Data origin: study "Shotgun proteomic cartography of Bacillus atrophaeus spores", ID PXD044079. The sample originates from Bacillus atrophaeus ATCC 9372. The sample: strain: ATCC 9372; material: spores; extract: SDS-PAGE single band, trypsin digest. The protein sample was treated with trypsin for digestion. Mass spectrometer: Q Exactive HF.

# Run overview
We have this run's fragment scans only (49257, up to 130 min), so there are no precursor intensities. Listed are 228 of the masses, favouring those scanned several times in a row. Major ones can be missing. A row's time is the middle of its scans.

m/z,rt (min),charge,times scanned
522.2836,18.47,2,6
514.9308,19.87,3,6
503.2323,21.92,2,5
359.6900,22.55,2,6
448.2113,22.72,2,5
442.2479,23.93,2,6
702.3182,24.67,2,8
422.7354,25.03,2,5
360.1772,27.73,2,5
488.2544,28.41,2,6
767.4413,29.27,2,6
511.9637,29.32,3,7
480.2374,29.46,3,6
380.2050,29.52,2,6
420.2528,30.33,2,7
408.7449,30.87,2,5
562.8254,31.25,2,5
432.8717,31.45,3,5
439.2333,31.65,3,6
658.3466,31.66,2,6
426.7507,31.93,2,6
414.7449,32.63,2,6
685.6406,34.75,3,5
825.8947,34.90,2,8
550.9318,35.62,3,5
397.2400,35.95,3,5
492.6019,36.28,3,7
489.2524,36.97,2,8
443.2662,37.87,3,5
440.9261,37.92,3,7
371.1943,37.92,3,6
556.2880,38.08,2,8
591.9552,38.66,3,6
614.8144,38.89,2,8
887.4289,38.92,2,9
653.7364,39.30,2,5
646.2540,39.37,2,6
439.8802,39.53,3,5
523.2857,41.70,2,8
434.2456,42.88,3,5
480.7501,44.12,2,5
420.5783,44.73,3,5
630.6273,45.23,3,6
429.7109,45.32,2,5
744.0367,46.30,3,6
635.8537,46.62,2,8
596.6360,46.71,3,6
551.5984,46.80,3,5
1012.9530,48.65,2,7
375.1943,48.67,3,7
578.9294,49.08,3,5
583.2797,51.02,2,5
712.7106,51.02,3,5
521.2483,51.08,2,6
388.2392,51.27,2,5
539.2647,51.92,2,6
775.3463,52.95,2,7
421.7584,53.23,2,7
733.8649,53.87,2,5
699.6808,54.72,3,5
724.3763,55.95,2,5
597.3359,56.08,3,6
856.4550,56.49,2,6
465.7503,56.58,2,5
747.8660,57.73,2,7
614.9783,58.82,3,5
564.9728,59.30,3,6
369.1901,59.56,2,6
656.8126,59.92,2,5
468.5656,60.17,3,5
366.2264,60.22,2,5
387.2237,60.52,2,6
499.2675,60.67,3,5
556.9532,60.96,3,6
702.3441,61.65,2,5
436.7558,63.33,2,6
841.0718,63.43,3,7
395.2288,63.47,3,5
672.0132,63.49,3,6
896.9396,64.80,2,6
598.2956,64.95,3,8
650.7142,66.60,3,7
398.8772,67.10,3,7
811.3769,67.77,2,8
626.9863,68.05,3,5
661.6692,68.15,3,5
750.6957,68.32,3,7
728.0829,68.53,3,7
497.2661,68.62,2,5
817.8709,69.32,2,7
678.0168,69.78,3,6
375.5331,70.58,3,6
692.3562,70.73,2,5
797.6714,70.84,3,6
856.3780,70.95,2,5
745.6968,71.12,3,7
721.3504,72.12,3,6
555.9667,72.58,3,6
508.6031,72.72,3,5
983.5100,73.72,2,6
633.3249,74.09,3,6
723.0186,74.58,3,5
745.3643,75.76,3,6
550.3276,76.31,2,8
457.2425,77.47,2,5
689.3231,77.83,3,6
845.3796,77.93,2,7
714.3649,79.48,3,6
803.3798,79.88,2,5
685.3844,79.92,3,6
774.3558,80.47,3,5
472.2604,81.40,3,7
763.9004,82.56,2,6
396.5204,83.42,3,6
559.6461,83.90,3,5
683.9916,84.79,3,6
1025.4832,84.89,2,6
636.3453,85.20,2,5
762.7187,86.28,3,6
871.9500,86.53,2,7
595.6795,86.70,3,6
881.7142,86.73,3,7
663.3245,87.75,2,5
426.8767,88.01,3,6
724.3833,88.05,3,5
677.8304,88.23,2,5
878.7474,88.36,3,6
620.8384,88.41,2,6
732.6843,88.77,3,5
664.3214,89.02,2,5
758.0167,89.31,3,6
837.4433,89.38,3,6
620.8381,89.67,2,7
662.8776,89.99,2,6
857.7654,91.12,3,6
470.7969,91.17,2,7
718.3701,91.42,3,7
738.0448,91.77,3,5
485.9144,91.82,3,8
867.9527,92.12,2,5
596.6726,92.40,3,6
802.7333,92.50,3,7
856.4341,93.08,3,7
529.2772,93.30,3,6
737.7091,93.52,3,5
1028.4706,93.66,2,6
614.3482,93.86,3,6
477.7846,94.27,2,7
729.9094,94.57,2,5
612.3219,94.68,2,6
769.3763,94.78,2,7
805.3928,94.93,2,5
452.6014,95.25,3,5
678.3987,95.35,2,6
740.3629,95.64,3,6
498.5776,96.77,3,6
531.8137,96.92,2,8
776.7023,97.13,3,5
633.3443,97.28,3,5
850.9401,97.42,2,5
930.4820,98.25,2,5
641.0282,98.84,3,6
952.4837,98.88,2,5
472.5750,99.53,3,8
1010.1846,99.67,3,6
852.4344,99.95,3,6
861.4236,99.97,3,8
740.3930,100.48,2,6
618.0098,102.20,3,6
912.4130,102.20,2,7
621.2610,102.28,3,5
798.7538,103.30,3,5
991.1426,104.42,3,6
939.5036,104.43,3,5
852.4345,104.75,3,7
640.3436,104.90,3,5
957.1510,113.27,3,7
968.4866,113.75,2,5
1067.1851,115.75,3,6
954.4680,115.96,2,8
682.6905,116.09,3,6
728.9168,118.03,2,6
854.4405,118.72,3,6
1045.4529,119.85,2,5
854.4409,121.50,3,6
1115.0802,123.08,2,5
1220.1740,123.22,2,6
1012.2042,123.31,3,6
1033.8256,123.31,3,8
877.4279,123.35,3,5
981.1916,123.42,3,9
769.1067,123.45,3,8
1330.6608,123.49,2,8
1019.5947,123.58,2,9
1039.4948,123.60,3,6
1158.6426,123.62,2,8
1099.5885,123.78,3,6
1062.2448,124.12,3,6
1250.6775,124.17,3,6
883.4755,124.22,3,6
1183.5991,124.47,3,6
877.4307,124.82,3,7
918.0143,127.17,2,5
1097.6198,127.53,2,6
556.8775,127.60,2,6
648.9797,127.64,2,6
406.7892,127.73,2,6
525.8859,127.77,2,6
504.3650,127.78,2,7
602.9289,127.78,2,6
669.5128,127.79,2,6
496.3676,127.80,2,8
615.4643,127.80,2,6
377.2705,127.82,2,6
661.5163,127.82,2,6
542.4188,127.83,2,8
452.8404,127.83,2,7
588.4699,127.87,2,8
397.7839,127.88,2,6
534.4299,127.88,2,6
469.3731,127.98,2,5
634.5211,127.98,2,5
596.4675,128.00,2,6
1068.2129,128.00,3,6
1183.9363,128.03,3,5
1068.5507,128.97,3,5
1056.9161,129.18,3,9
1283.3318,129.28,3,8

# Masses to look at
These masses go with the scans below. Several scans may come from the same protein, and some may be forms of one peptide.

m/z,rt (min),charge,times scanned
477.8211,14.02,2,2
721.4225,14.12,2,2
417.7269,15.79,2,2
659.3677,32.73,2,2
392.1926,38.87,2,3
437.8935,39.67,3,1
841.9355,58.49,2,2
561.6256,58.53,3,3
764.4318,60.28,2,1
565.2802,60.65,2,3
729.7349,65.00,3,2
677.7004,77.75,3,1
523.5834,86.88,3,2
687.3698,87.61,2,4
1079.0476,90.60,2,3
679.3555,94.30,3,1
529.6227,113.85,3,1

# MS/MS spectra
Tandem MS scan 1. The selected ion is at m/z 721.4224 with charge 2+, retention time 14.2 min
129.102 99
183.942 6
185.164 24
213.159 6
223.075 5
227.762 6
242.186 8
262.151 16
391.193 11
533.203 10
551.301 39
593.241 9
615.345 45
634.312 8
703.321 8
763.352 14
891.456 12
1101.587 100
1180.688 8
Labelled peaks: y2 +SR (262.15) | y3 +E (391.19) | y5 +KD (634.31) | y6 +E (763.35) | y7 +K (891.46) | y9 +PL (1101.59) | y9++ (551.30) | y10++ +K (615.35) | b2 +VI (213.16) | b10 (1180.69) | a2 (185.16) | internal-IK (242.19)
Sequence: VIKPLKEKDESR
Estimated confidence: 99%
From: Spore copper-dependent laccase (Outer coat) (BATR1942_00660, A0ABN3Z8T9)

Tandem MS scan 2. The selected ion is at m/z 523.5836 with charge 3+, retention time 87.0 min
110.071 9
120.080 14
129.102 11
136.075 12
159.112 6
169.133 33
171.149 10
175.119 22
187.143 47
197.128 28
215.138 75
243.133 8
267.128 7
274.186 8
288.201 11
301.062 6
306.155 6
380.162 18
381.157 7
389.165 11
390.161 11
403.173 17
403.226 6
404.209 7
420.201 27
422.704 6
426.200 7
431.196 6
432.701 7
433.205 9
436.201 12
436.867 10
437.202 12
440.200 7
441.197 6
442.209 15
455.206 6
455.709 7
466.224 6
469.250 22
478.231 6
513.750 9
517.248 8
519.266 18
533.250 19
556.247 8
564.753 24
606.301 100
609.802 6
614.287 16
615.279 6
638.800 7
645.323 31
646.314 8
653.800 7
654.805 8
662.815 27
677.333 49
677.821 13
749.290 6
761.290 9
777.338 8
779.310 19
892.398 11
Labelled peaks: nothing assigned
Sequence: not identified

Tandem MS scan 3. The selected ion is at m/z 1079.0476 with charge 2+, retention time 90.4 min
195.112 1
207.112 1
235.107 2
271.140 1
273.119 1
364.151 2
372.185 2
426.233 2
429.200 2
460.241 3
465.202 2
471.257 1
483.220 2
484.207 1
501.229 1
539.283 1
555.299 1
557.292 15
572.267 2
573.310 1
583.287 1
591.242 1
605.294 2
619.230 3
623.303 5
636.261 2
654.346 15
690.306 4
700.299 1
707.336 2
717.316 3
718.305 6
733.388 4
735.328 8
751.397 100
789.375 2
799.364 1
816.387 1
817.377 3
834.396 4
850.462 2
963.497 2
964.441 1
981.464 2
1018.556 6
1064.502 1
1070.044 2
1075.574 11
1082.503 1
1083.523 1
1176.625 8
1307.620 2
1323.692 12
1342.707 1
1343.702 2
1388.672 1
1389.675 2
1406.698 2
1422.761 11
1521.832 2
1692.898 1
Labelled peaks: y4 (460.24) | y5 +P (557.29) | y6 +P (654.35) | y7 +P (751.40) | y8 +V (850.46) | y10 +PA (1018.56) | y11 +G (1075.57) | y12 +T (1176.63) | y13 +F (1323.69) | y14 +V (1422.76) | y15 +V (1521.83) | y17 +GN (1692.90) | b2 +YA (235.11) | b3 +E (364.15) | b4 +T (465.20) | b6 +GN (636.26) | b7 +V (735.33) | b8 +V (834.40) | b9 +F (981.46) | b10 +T (1082.50) | b13 +GPA (1307.62) | b14 +V (1406.70) | y5-H2O (539.28) | y7-H2O (733.39) | b6-NH3 (619.23) | b7-H2O (717.32) | b7-NH3 (718.31) | b8-H2O (816.39) | b8-NH3 (817.38) | b9-NH3 (964.44) | b10-H2O (1064.50) | b14-H2O (1388.67) | b14-NH3 (1389.68) | a2 (207.11) | a7 (707.34) | p-H2O++ (1070.04) | internal-PP (195.11) | internal-GNV (271.14) | internal-TGN (273.12) | internal-TGNV (372.19) | internal-PPPPSE (605.29)
Sequence: YAETGNVVFTGPAVPPPPSEK
Estimated confidence: 99%
From: Spore copper-dependent laccase (Outer coat) (BATR1942_00660, A0ABN3Z8T9)

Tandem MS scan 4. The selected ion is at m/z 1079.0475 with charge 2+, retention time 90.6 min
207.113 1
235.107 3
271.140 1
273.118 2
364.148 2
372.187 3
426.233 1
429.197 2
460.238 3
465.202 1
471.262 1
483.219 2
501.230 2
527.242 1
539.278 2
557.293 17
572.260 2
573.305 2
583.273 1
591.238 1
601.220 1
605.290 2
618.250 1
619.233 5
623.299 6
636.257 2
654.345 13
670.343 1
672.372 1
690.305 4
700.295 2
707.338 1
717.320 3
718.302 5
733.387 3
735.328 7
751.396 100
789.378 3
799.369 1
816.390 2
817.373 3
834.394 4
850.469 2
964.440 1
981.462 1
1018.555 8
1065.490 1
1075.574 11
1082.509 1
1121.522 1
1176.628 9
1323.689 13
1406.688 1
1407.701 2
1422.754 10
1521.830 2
Same precursor as scan 3 and at about the same time. Shared peaks include scan 3's y7, y8, y10, y11, y12, y13, y14 and y15.
Labelled peaks: y4 (460.24) | y5 +P (557.29) | y6 +P (654.35) | y7 +P (751.40) | y8 +V (850.47) | y10 +PA (1018.56) | y11 +G (1075.57) | y12 +T (1176.63) | y13 +F (1323.69) | y14 +V (1422.75) | y15 +V (1521.83) | b2 +YA (235.11) | b3 +E (364.15) | b4 +T (465.20) | b6 +GN (636.26) | b7 +V (735.33) | b8 +V (834.39) | b9 +F (981.46) | b10 +T (1082.51) | b14 (1406.69) | y5-H2O (539.28) | y7-H2O (733.39) | b6-H2O (618.25) | b6-NH3 (619.23) | b7-H2O (717.32) | b7-NH3 (718.30) | b8-H2O (816.39) | b8-NH3 (817.37) | b9-NH3 (964.44) | b10-NH3 (1065.49) | b11-H2O (1121.52) | a2 (207.11) | a7 (707.34) | internal-GNV (271.14) | internal-TGN (273.12) | internal-TGNV (372.19) | internal-PPPPSE (605.29) | b14 13C (1407.70)
Sequence: YAETGNVVFTGPAVPPPPSEK
Estimated confidence: 99%
From: Spore copper-dependent laccase (Outer coat) (BATR1942_00660, A0ABN3Z8T9)

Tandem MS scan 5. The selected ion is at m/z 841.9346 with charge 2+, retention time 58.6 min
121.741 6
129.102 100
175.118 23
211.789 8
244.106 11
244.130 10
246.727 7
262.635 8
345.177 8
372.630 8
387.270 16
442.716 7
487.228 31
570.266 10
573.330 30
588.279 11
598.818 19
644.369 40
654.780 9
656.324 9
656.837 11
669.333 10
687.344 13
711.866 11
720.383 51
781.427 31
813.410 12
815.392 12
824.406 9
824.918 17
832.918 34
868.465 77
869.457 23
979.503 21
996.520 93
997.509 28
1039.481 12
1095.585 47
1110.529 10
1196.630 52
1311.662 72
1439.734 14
Labelled peaks: y1 +R (175.12) | y3 +VI (387.27) | y5 +GE (573.33) | y6 +A (644.37) | y7 +H (781.43) | y8 +S (868.47) | y9 +Q (996.52) | y10 +V (1095.59) | y11 +T (1196.63) | y11++ (598.82) | y12 +D (1311.66) | y12++ (656.32) | y13 +K (1439.73) | y13++ (720.38) | y14++ +W (813.41) | b2 +GW (244.11) | b4 +KD (487.23) | b5 +T (588.28) | b6 +V (687.34) | b7 +Q (815.39) | b9 +SH (1039.48) | b10 +A (1110.53) | y9-NH3 (979.50) | y13-NH3++ (711.87) | b5-H2O (570.27) | b6-H2O (669.33) | b8-H2O++ (442.72) | p-H2O++ (832.92) | internal-KD (244.13) | internal-KDT (345.18)
Sequence: GWKDTVQSHAGEVIR
Estimated confidence: 99%
From: Spore copper-dependent laccase (Outer coat) (BATR1942_00660, A0ABN3Z8T9)

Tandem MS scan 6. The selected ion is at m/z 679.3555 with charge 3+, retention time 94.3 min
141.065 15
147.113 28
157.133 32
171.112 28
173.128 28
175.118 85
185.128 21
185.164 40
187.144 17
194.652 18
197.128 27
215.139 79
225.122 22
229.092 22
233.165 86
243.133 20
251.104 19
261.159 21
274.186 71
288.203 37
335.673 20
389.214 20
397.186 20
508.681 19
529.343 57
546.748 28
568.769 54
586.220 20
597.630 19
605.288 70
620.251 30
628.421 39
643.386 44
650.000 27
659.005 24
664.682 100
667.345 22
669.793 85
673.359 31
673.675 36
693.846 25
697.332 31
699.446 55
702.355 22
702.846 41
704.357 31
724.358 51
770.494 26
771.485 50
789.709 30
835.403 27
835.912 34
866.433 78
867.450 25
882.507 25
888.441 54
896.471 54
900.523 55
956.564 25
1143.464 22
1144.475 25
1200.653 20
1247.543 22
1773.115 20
Labelled peaks: y1 +R (175.12) | y2 +L (288.20) | y5 +IQN (643.39) | y6 +K (771.49) | y7 +E (900.52) | y12++ (724.36) | y15++ +TNL (888.44) | b2 +FL (261.16) | b8 (882.51) | b12++ (697.33) | y9-H2O++ (568.77) | b11-H2O (1247.54) | a2 (233.17) | p-H2O+++ (673.36) | p-NH3+++ (673.68)
Sequence: FLTNLPPVTDEKIQNLR with a calcium ion in place of two protons (+37.947 Da) (unlocalised)
Estimated confidence: 90%
From: Spore copper-dependent laccase (Outer coat) (BATR1942_00660, A0ABN3Z8T9)

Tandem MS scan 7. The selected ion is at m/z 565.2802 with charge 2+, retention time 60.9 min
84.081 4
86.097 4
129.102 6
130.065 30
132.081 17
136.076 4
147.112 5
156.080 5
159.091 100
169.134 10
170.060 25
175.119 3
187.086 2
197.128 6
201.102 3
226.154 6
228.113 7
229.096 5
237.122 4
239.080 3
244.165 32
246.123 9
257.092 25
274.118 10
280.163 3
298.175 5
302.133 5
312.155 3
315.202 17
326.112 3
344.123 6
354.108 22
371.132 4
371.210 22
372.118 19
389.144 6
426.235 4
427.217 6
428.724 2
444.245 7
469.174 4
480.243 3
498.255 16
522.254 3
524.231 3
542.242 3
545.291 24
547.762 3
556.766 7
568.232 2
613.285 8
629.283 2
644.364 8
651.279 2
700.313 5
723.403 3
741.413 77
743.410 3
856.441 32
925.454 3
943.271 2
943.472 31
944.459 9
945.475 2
Labelled peaks: y1 +K (147.11) | y2 +P (244.17) | y3 +A (315.20) | y4 +E (444.25) | y5 +T (545.29) | y6 +V (644.36) | y7 +P (741.41) | y7++ (371.21) | y8 +D (856.44) | y8++ (428.72) | y9 +S (943.47) | b2 +WS (274.12) | b3 +D (389.14) | y1-H2O (129.10) | y2-H2O (226.15) | y3-NH3 (298.18) | y4-H2O (426.24) | y4-NH3 (427.22) | y7-H2O (723.40) | y9-H2O (925.45) | b3-H2O (371.13) | a2 (246.12) | p-NH3++ (556.77) | internal-PV-CO (169.13) | internal-PV (197.13) | internal-TEA (302.13) | internal-DPV (312.16) | internal-PVTEA (498.26) | imm K-NH3 (84.08) | imm W (159.09)
Sequence: WSDPVTEAPK
Estimated confidence: 99%
From: Spore copper-dependent laccase (Outer coat) (BATR1942_00660, A0ABN3Z8T9)

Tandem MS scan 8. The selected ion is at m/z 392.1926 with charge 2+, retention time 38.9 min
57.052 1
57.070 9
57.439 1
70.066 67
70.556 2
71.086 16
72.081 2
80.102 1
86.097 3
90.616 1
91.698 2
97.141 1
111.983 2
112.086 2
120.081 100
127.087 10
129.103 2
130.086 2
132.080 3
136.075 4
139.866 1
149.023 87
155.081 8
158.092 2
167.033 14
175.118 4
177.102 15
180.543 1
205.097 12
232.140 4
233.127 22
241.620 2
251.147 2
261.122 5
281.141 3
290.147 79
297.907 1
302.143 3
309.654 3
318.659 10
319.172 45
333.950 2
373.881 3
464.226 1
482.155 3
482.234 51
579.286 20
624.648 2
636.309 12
Labelled peaks: y1 +R (175.12) | y2 +G (232.14) | y3 +S (319.17) | y4 +Y (482.23) | y4++ (241.62) | y5 +P (579.29) | y5++ (290.15) | y6 +G (636.31) | y6++ (318.66) | b2 +FG (205.10) | y1-NH3 (158.09) | y3-NH3 (302.14) | y4-H2O (464.23) | y5-H2O++ (281.14) | y6-H2O++ (309.65) | a2 (177.10) | internal-GP-CO (127.09) | internal-GP (155.08) | internal-PY-CO (233.13) | internal-PY (261.12) | imm P (70.07) | imm R-NH3 (112.09) | imm F (120.08) | imm Y (136.08)
Sequence: FGPYSGR
Estimated confidence: 99%
From: Spore copper-dependent laccase (Outer coat) (BATR1942_00660, A0ABN3Z8T9)

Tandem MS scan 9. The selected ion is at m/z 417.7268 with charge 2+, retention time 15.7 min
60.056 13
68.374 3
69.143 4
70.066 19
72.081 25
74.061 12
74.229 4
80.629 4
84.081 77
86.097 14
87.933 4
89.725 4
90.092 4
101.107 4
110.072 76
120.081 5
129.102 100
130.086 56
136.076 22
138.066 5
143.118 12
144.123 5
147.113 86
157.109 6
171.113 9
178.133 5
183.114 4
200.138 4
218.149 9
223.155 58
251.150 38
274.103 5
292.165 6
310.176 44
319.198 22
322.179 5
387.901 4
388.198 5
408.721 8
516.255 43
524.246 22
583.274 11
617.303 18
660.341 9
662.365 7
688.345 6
Labelled peaks: y1 +K (147.11) | y2 +A (218.15) | y3 +T (319.20) | b4 (516.26) | b5 +T (617.30) | b6 +A (688.35) | y1-H2O (129.10) | y1-NH3 (130.09) | y2-H2O (200.14) | y6-H2O (660.34) | p-H2O++ (408.72) | imm P (70.07) | imm T (74.06) | imm K-NH3 (84.08) | imm K (101.11) | imm F (120.08)
Sequence: RPFDTAK
Estimated confidence: 95%
From: Spore copper-dependent laccase (Outer coat) (BATR1942_00660, A0ABN3Z8T9)

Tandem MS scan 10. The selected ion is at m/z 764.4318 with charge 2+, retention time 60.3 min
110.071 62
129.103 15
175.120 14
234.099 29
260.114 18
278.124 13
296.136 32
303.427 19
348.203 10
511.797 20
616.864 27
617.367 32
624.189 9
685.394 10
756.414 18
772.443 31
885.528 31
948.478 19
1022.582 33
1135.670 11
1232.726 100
Labelled peaks: y1 +R (175.12) | y6 (772.44) | y7 +L (885.53) | y8 +H (1022.58) | y8++ (511.80) | y9 +I (1135.67) | y10 +P (1232.73) | y10++ (616.86) | y11++ +H (685.39) | b3 +GTH (296.14) | b7 (756.41) | b3-H2O (278.12) | internal-HPI (348.20) | imm H (110.07) | y10++ 13C (617.37)
Sequence: GTHPIHLHLISFR
Estimated confidence: 99%
From: Spore copper-dependent laccase (Outer coat) (BATR1942_00660, A0ABN3Z8T9)

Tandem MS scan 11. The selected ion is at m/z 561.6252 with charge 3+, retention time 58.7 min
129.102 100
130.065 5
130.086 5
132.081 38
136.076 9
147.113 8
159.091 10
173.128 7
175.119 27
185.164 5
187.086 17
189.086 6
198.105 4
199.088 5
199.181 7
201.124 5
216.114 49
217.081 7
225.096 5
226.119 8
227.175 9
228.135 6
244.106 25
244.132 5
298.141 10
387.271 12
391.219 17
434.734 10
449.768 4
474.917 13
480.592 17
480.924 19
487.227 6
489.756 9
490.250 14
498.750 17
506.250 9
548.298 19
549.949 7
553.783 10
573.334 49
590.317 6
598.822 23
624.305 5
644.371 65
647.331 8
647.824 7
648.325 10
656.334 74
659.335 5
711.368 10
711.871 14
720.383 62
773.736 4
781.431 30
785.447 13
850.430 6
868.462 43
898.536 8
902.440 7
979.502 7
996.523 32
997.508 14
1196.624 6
The same neutral mass as scan 5, at another charge and at about the same time. Shared peaks include scan 5's y5, y6, y7, y8, y9, y11++, y12++ and y13++.
Labelled peaks: y1 +R (175.12) | y3 +VI (387.27) | y5 +GE (573.33) | y6 +A (644.37) | y7 +H (781.43) | y7++ (391.22) | y8 +S (868.46) | y8++ (434.73) | y9 +Q (996.52) | y10++ +V (548.30) | y11++ +T (598.82) | y12++ +D (656.33) | y13++ +K (720.38) | y13+++ (480.59) | b2 +GW (244.11) | b4 +KD (487.23) | b8 (902.44) | y9-NH3 (979.50) | y9-H2O++ (489.76) | y9-NH3++ (490.25) | y12-H2O++ (647.33) | y12-NH3++ (647.82) | y13-NH3++ (711.87) | a2 (216.11) | internal-TV-CO (173.13) | internal-DT-CO (189.09) | internal-TV (201.12) | internal-DT (217.08) | internal-SH (225.10) | internal-VQ (228.14) | imm W (159.09) | y13+++ 13C (480.92) | y12-NH3++ 13C (648.33)
Sequence: GWKDTVQSHAGEVIR
Estimated confidence: 99%
From: Spore copper-dependent laccase (Outer coat) (BATR1942_00660, A0ABN3Z8T9)

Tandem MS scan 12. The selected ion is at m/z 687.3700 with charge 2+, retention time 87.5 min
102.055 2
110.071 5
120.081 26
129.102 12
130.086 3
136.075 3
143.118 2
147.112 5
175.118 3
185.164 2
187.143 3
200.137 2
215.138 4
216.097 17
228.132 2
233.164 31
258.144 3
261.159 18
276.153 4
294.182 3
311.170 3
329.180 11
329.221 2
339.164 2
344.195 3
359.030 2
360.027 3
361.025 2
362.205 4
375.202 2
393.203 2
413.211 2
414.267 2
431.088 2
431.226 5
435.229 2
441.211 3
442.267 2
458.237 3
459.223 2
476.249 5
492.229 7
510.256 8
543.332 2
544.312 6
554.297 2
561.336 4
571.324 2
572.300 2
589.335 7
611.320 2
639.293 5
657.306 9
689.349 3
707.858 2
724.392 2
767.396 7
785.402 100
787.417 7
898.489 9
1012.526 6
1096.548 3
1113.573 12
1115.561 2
Labelled peaks: y1 +K (147.11) | y2 +E (276.15) | y4 +TD (492.23) | y7 +PPV (785.40) | y7++ (393.20) | y8 +L (898.49) | y9 +N (1012.53) | y10 +T (1113.57) | b2 +FL (261.16) | b3 +T (362.21) | b4 +N (476.25) | b5 +L (589.34) | y1-H2O (129.10) | y1-NH3 (130.09) | y2-H2O (258.14) | y7-H2O (767.40) | y10-NH3 (1096.55) | b3-H2O (344.20) | b4-H2O (458.24) | b4-NH3 (459.22) | b5-H2O (571.32) | b5-NH3 (572.30) | a2 (233.16) | a5 (561.34) | internal-LT-CO (187.14) | internal-NL-CO (200.14) | internal-LT (215.14) | internal-TN (216.10) | internal-NL (228.13) | internal-PPV (294.18) | internal-LTN-H2O (311.17) | internal-LTN (329.18) | internal-LTNL (442.27) | internal-PPVTD (510.26) | internal-PPVTDE (639.29) | imm E (102.06) | imm F (120.08)
Sequence: FLTNLPPVTDEK
Estimated confidence: 99%
From: Spore copper-dependent laccase (Outer coat) (BATR1942_00660, A0ABN3Z8T9)

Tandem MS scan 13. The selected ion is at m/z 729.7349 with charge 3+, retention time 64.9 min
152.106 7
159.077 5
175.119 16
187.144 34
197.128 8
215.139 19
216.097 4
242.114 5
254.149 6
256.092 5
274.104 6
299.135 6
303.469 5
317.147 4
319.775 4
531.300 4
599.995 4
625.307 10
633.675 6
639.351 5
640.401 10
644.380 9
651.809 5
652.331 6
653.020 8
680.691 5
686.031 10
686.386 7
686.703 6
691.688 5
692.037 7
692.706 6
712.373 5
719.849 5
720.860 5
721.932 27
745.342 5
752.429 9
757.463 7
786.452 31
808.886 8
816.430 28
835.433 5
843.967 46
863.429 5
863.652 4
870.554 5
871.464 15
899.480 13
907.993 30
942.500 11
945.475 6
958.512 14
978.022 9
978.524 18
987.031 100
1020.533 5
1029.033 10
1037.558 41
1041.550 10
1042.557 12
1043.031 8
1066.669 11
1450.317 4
Labelled peaks: y1 +R (175.12) | y4 +NNK (531.30) | y5 +L (644.38) | y6 +L (757.46) | y7 +L (870.55) | y9 +PV (1066.67) | y11++ +GR (640.40) | y12++ +Y (721.93) | y13++ +E (786.45) | y14++ +D (843.97) | y15++ +Q (907.99) | y16++ +T (958.51) | y16+++ (639.35) | y17++ +G (987.03) | y18++ +T (1037.56) | y18+++ (692.04) | b2 +LT (215.14) | b7 (745.34) | y15-NH3++ (899.48) | y17-H2O++ (978.02) | y17-NH3++ (978.52) | y18-NH3++ (1029.03) | b2-H2O (197.13) | b3-H2O (254.15) | a2 (187.14) | internal-TG (159.08)
Sequence: LTGTQDEYGRPVLLLNNKR
Estimated confidence: 99%
From: Spore copper-dependent laccase (Outer coat) (BATR1942_00660, A0ABN3Z8T9)

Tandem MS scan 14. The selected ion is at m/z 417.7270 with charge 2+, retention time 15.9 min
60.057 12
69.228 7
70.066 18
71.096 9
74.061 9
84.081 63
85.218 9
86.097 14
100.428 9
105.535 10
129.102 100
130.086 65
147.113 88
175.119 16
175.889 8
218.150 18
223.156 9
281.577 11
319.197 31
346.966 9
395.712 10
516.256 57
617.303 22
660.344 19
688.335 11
Same precursor as scan 9 and at about the same time. The peaks in common include that scan's b4, b5, b6, y1, y2 and y3.
Labelled peaks: y1 +K (147.11) | y2 +A (218.15) | y3 +T (319.20) | b4 (516.26) | b5 +T (617.30) | b6 +A (688.34) | y1-H2O (129.10) | y1-NH3 (130.09) | a6 (660.34) | imm P (70.07) | imm T (74.06) | imm K-NH3 (84.08)
Sequence: RPFDTAK
Estimated confidence: 98%
From: Spore copper-dependent laccase (Outer coat) (BATR1942_00660, A0ABN3Z8T9)

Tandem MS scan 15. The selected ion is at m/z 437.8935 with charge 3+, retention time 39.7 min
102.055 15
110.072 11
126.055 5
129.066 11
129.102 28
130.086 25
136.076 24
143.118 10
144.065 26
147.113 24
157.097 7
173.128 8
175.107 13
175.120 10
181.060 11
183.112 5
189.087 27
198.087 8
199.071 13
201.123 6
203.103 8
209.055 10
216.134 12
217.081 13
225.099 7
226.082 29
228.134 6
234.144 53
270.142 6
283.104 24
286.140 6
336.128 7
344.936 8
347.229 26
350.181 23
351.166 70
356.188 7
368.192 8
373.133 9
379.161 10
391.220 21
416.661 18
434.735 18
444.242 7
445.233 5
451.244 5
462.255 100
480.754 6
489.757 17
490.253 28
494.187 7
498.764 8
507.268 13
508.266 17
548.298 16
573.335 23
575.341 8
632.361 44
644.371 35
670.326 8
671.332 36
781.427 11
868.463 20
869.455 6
Against scan 11, this peptide measures about 371.20 Da lighter. Recurring here: that scan's y1, y5, y6, y7, y7++, y8, y8++ and y10++.
Labelled peaks: y1 +R (175.12) | y5 (573.34) | y6 +A (644.37) | y7 +H (781.43) | y7++ (391.22) | y8 +S (868.46) | y8++ (434.74) | y9++ +Q (498.76) | y10++ +V (548.30) | b2 +DT (217.08) | y9-H2O++ (489.76) | y9-NH3++ (490.25) | b2-H2O (199.07) | a2 (189.09) | internal-GEV (286.14) | imm E (102.06) | imm H (110.07)
Sequence: DTVQSHAGEVIR
Estimated confidence: 99%
From: Spore copper-dependent laccase (Outer coat) (BATR1942_00660, A0ABN3Z8T9)

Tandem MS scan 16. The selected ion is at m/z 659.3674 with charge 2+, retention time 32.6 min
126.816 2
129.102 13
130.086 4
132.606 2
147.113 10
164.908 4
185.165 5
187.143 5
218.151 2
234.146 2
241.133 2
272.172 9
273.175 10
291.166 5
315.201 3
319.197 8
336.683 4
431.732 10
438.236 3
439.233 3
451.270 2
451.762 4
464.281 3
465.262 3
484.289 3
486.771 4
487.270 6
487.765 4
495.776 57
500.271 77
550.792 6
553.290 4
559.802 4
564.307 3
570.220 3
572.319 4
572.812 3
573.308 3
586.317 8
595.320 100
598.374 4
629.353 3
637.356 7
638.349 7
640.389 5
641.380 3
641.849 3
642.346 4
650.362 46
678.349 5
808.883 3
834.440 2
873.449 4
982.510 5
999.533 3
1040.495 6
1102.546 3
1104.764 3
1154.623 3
Compared with scan 14, this peptide measures about 483.28 Da heavier. Recurring here: scan 14's y1, y2 and y3. Moved by the same mass: that scan's b4 to 999.53 (b8 here).
Labelled peaks: y1 +K (147.11) | y2 +A (218.15) | y3 +T (319.20) | y6 +PFD (678.35) | y7 +R (834.44) | y8++ +R (495.78) | y9++ +D (553.29) | b4 (484.29) | b5 +R (640.39) | b8 +PFD (999.53) | b8++ (500.27) | b9++ +T (550.79) | b10++ +A (586.32) | y1-H2O (129.10) | y1-NH3 (130.09) | y8-H2O++ (486.77) | y8-NH3++ (487.27) | b8-NH3 (982.51) | a2 (185.17) | p-H2O++ (650.36)
Sequence: VLDRRPFDTAK
Estimated confidence: 99%
From: Spore copper-dependent laccase (Outer coat) (BATR1942_00660, A0ABN3Z8T9)

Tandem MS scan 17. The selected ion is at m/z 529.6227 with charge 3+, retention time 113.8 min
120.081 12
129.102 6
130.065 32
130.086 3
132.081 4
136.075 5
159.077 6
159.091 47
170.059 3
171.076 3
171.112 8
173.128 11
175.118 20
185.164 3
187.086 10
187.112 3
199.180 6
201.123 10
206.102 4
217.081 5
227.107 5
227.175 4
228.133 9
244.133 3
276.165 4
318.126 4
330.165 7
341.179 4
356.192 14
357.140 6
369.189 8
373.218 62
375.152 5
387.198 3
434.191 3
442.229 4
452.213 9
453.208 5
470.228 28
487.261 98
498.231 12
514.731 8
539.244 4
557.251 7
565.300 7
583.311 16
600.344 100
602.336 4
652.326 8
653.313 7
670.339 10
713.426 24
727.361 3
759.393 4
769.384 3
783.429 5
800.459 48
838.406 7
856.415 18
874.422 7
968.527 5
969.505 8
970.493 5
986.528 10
Labelled peaks: y1 +R (175.12) | y2 +T (276.17) | y3 +P (373.22) | y3++ (187.11) | y4 +N (487.26) | y4++ (244.13) | y5 +I (600.34) | y6 +I (713.43) | y7 +S (800.46) | y8 +W (986.53) | b2 +LG (171.11) | b8 (874.42) | y3-NH3 (356.19) | y7-NH3 (783.43) | y8-H2O (968.53) | b4-H2O (341.18) | b6-H2O (583.31) | b7-H2O (769.38) | b8-H2O (856.42) | b9-H2O (969.51) | internal-GT (159.08) | internal-SI-CO (173.13) | internal-II-CO (199.18) | internal-SI (201.12) | internal-SE (217.08) | internal-II (227.18) | internal-IN (228.13) | internal-TSE (318.13) | internal-SEI (330.17) | internal-IWS-H2O (369.19) | internal-GTSE (375.15) | internal-IWS (387.20) | imm W (159.09)
Sequence: LGTSEIWSIINPTR
Estimated confidence: 99%
From: Spore copper-dependent laccase (Outer coat) (BATR1942_00660, A0ABN3Z8T9)

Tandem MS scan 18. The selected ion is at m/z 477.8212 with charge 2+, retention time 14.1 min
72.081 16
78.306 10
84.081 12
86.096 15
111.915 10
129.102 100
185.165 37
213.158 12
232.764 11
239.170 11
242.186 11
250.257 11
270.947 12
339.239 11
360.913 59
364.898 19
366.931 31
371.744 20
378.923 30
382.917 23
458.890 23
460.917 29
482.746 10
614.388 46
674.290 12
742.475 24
Compared with scan 1, this peptide measures about 487.20 Da lighter. Recurring here: scan 1's b2. Moved by the same mass, divided by the ion's charge: scan 1's y9 to 614.39 (y5 here), y10++ to 371.74 (y6++ here).
Labelled peaks: y5 (614.39) | y6 +K (742.48) | y6++ (371.74) | b2 +VI (213.16) | y1-H2O (129.10) | a2 (185.17) | internal-IKP (339.24) | imm V (72.08) | imm K-NH3 (84.08) | imm L/I (86.10)
Sequence: VIKPLKEK
Estimated confidence: 85%
Competing matches: another sequence or form (15%)
From: Spore copper-dependent laccase (Outer coat) (BATR1942_00660, A0ABN3Z8T9)

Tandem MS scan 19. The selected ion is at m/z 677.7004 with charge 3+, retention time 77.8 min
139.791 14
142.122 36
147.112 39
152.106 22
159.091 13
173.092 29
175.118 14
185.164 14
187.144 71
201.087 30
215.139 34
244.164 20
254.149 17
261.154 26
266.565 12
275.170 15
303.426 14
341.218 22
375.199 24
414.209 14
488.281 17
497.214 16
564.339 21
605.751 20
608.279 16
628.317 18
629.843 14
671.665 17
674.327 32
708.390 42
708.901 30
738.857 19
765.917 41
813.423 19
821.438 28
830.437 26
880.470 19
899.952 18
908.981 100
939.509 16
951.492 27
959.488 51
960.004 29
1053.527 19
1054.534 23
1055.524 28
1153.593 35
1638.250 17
Relative to scan 13, this peptide measures about 156.10 Da lighter. Shared peaks include that scan's b2. Shifted by that mass, divided by the ion's charge: that scan's y4 to 375.20 (y3 here), y5 to 488.28 (y4 here), y14++ to 765.92 (y13++ here), y16++ to 880.47 (y15++ here), y17++ to 908.98 (y16++ here).
Labelled peaks: y1 +K (147.11) | y2 +N (261.15) | y3 +N (375.20) | y4 +L (488.28) | y13++ (765.92) | y15++ +TQ (880.47) | y16++ +G (908.98) | y17++ +T (959.49) | b2 +LT (215.14) | y14-NH3++ (821.44) | b3-H2O (254.15) | a2 (187.14) | a3 (244.16) | internal-LLN (341.22)
Sequence: LTGTQDEYGRPVLLLNNK
Estimated confidence: 99%
From: Spore copper-dependent laccase (Outer coat) (BATR1942_00660, A0ABN3Z8T9)

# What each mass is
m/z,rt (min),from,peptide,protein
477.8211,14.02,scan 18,VIKPLKEK,Spore copper-dependent laccase (Outer coat) (A0ABN3Z8T9)
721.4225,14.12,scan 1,VIKPLKEKDESR,Spore copper-dependent laccase (Outer coat) (A0ABN3Z8T9)
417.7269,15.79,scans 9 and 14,RPFDTAK,Spore copper-dependent laccase (Outer coat) (A0ABN3Z8T9)
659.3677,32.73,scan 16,VLDRRPFDTAK,Spore copper-dependent laccase (Outer coat) (A0ABN3Z8T9)
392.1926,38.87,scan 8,FGPYSGR,Spore copper-dependent laccase (Outer coat) (A0ABN3Z8T9)
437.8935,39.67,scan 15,DTVQSHAGEVIR,Spore copper-dependent laccase (Outer coat) (A0ABN3Z8T9)
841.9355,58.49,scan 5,GWKDTVQSHAGEVIR,Spore copper-dependent laccase (Outer coat) (A0ABN3Z8T9)
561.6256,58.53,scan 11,GWKDTVQSHAGEVIR,Spore copper-dependent laccase (Outer coat) (A0ABN3Z8T9)
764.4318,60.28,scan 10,GTHPIHLHLISFR,Spore copper-dependent laccase (Outer coat) (A0ABN3Z8T9)
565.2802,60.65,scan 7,WSDPVTEAPK,Spore copper-dependent laccase (Outer coat) (A0ABN3Z8T9)
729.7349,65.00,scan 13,LTGTQDEYGRPVLLLNNKR,Spore copper-dependent laccase (Outer coat) (A0ABN3Z8T9)
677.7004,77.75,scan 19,LTGTQDEYGRPVLLLNNK,Spore copper-dependent laccase (Outer coat) (A0ABN3Z8T9)
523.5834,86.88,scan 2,unassigned,-
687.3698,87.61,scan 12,FLTNLPPVTDEK,Spore copper-dependent laccase (Outer coat) (A0ABN3Z8T9)
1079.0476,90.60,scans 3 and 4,YAETGNVVFTGPAVPPPPSEK,Spore copper-dependent laccase (Outer coat) (A0ABN3Z8T9)
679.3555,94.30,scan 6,"FLTNLPPVTDEKIQNLR and a calcium ion in place of two protons (+37.947 Da), position not fixed by the fragments",Spore copper-dependent laccase (Outer coat) (A0ABN3Z8T9)
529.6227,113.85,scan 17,LGTSEIWSIINPTR,Spore copper-dependent laccase (Outer coat) (A0ABN3Z8T9)

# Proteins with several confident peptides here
- Scans 1, 3, 4, 5, 6, 7, 8, 9, 10, 11, 12, 13, 14, 15, 16, 17, 18 and 19: 15 peptides of Spore copper-dependent laccase (Outer coat) (BATR1942_00660, A0ABN3Z8T9). These scans cover residues 339-350, 354-370, 374-476 and 481-487 of its 513 residues.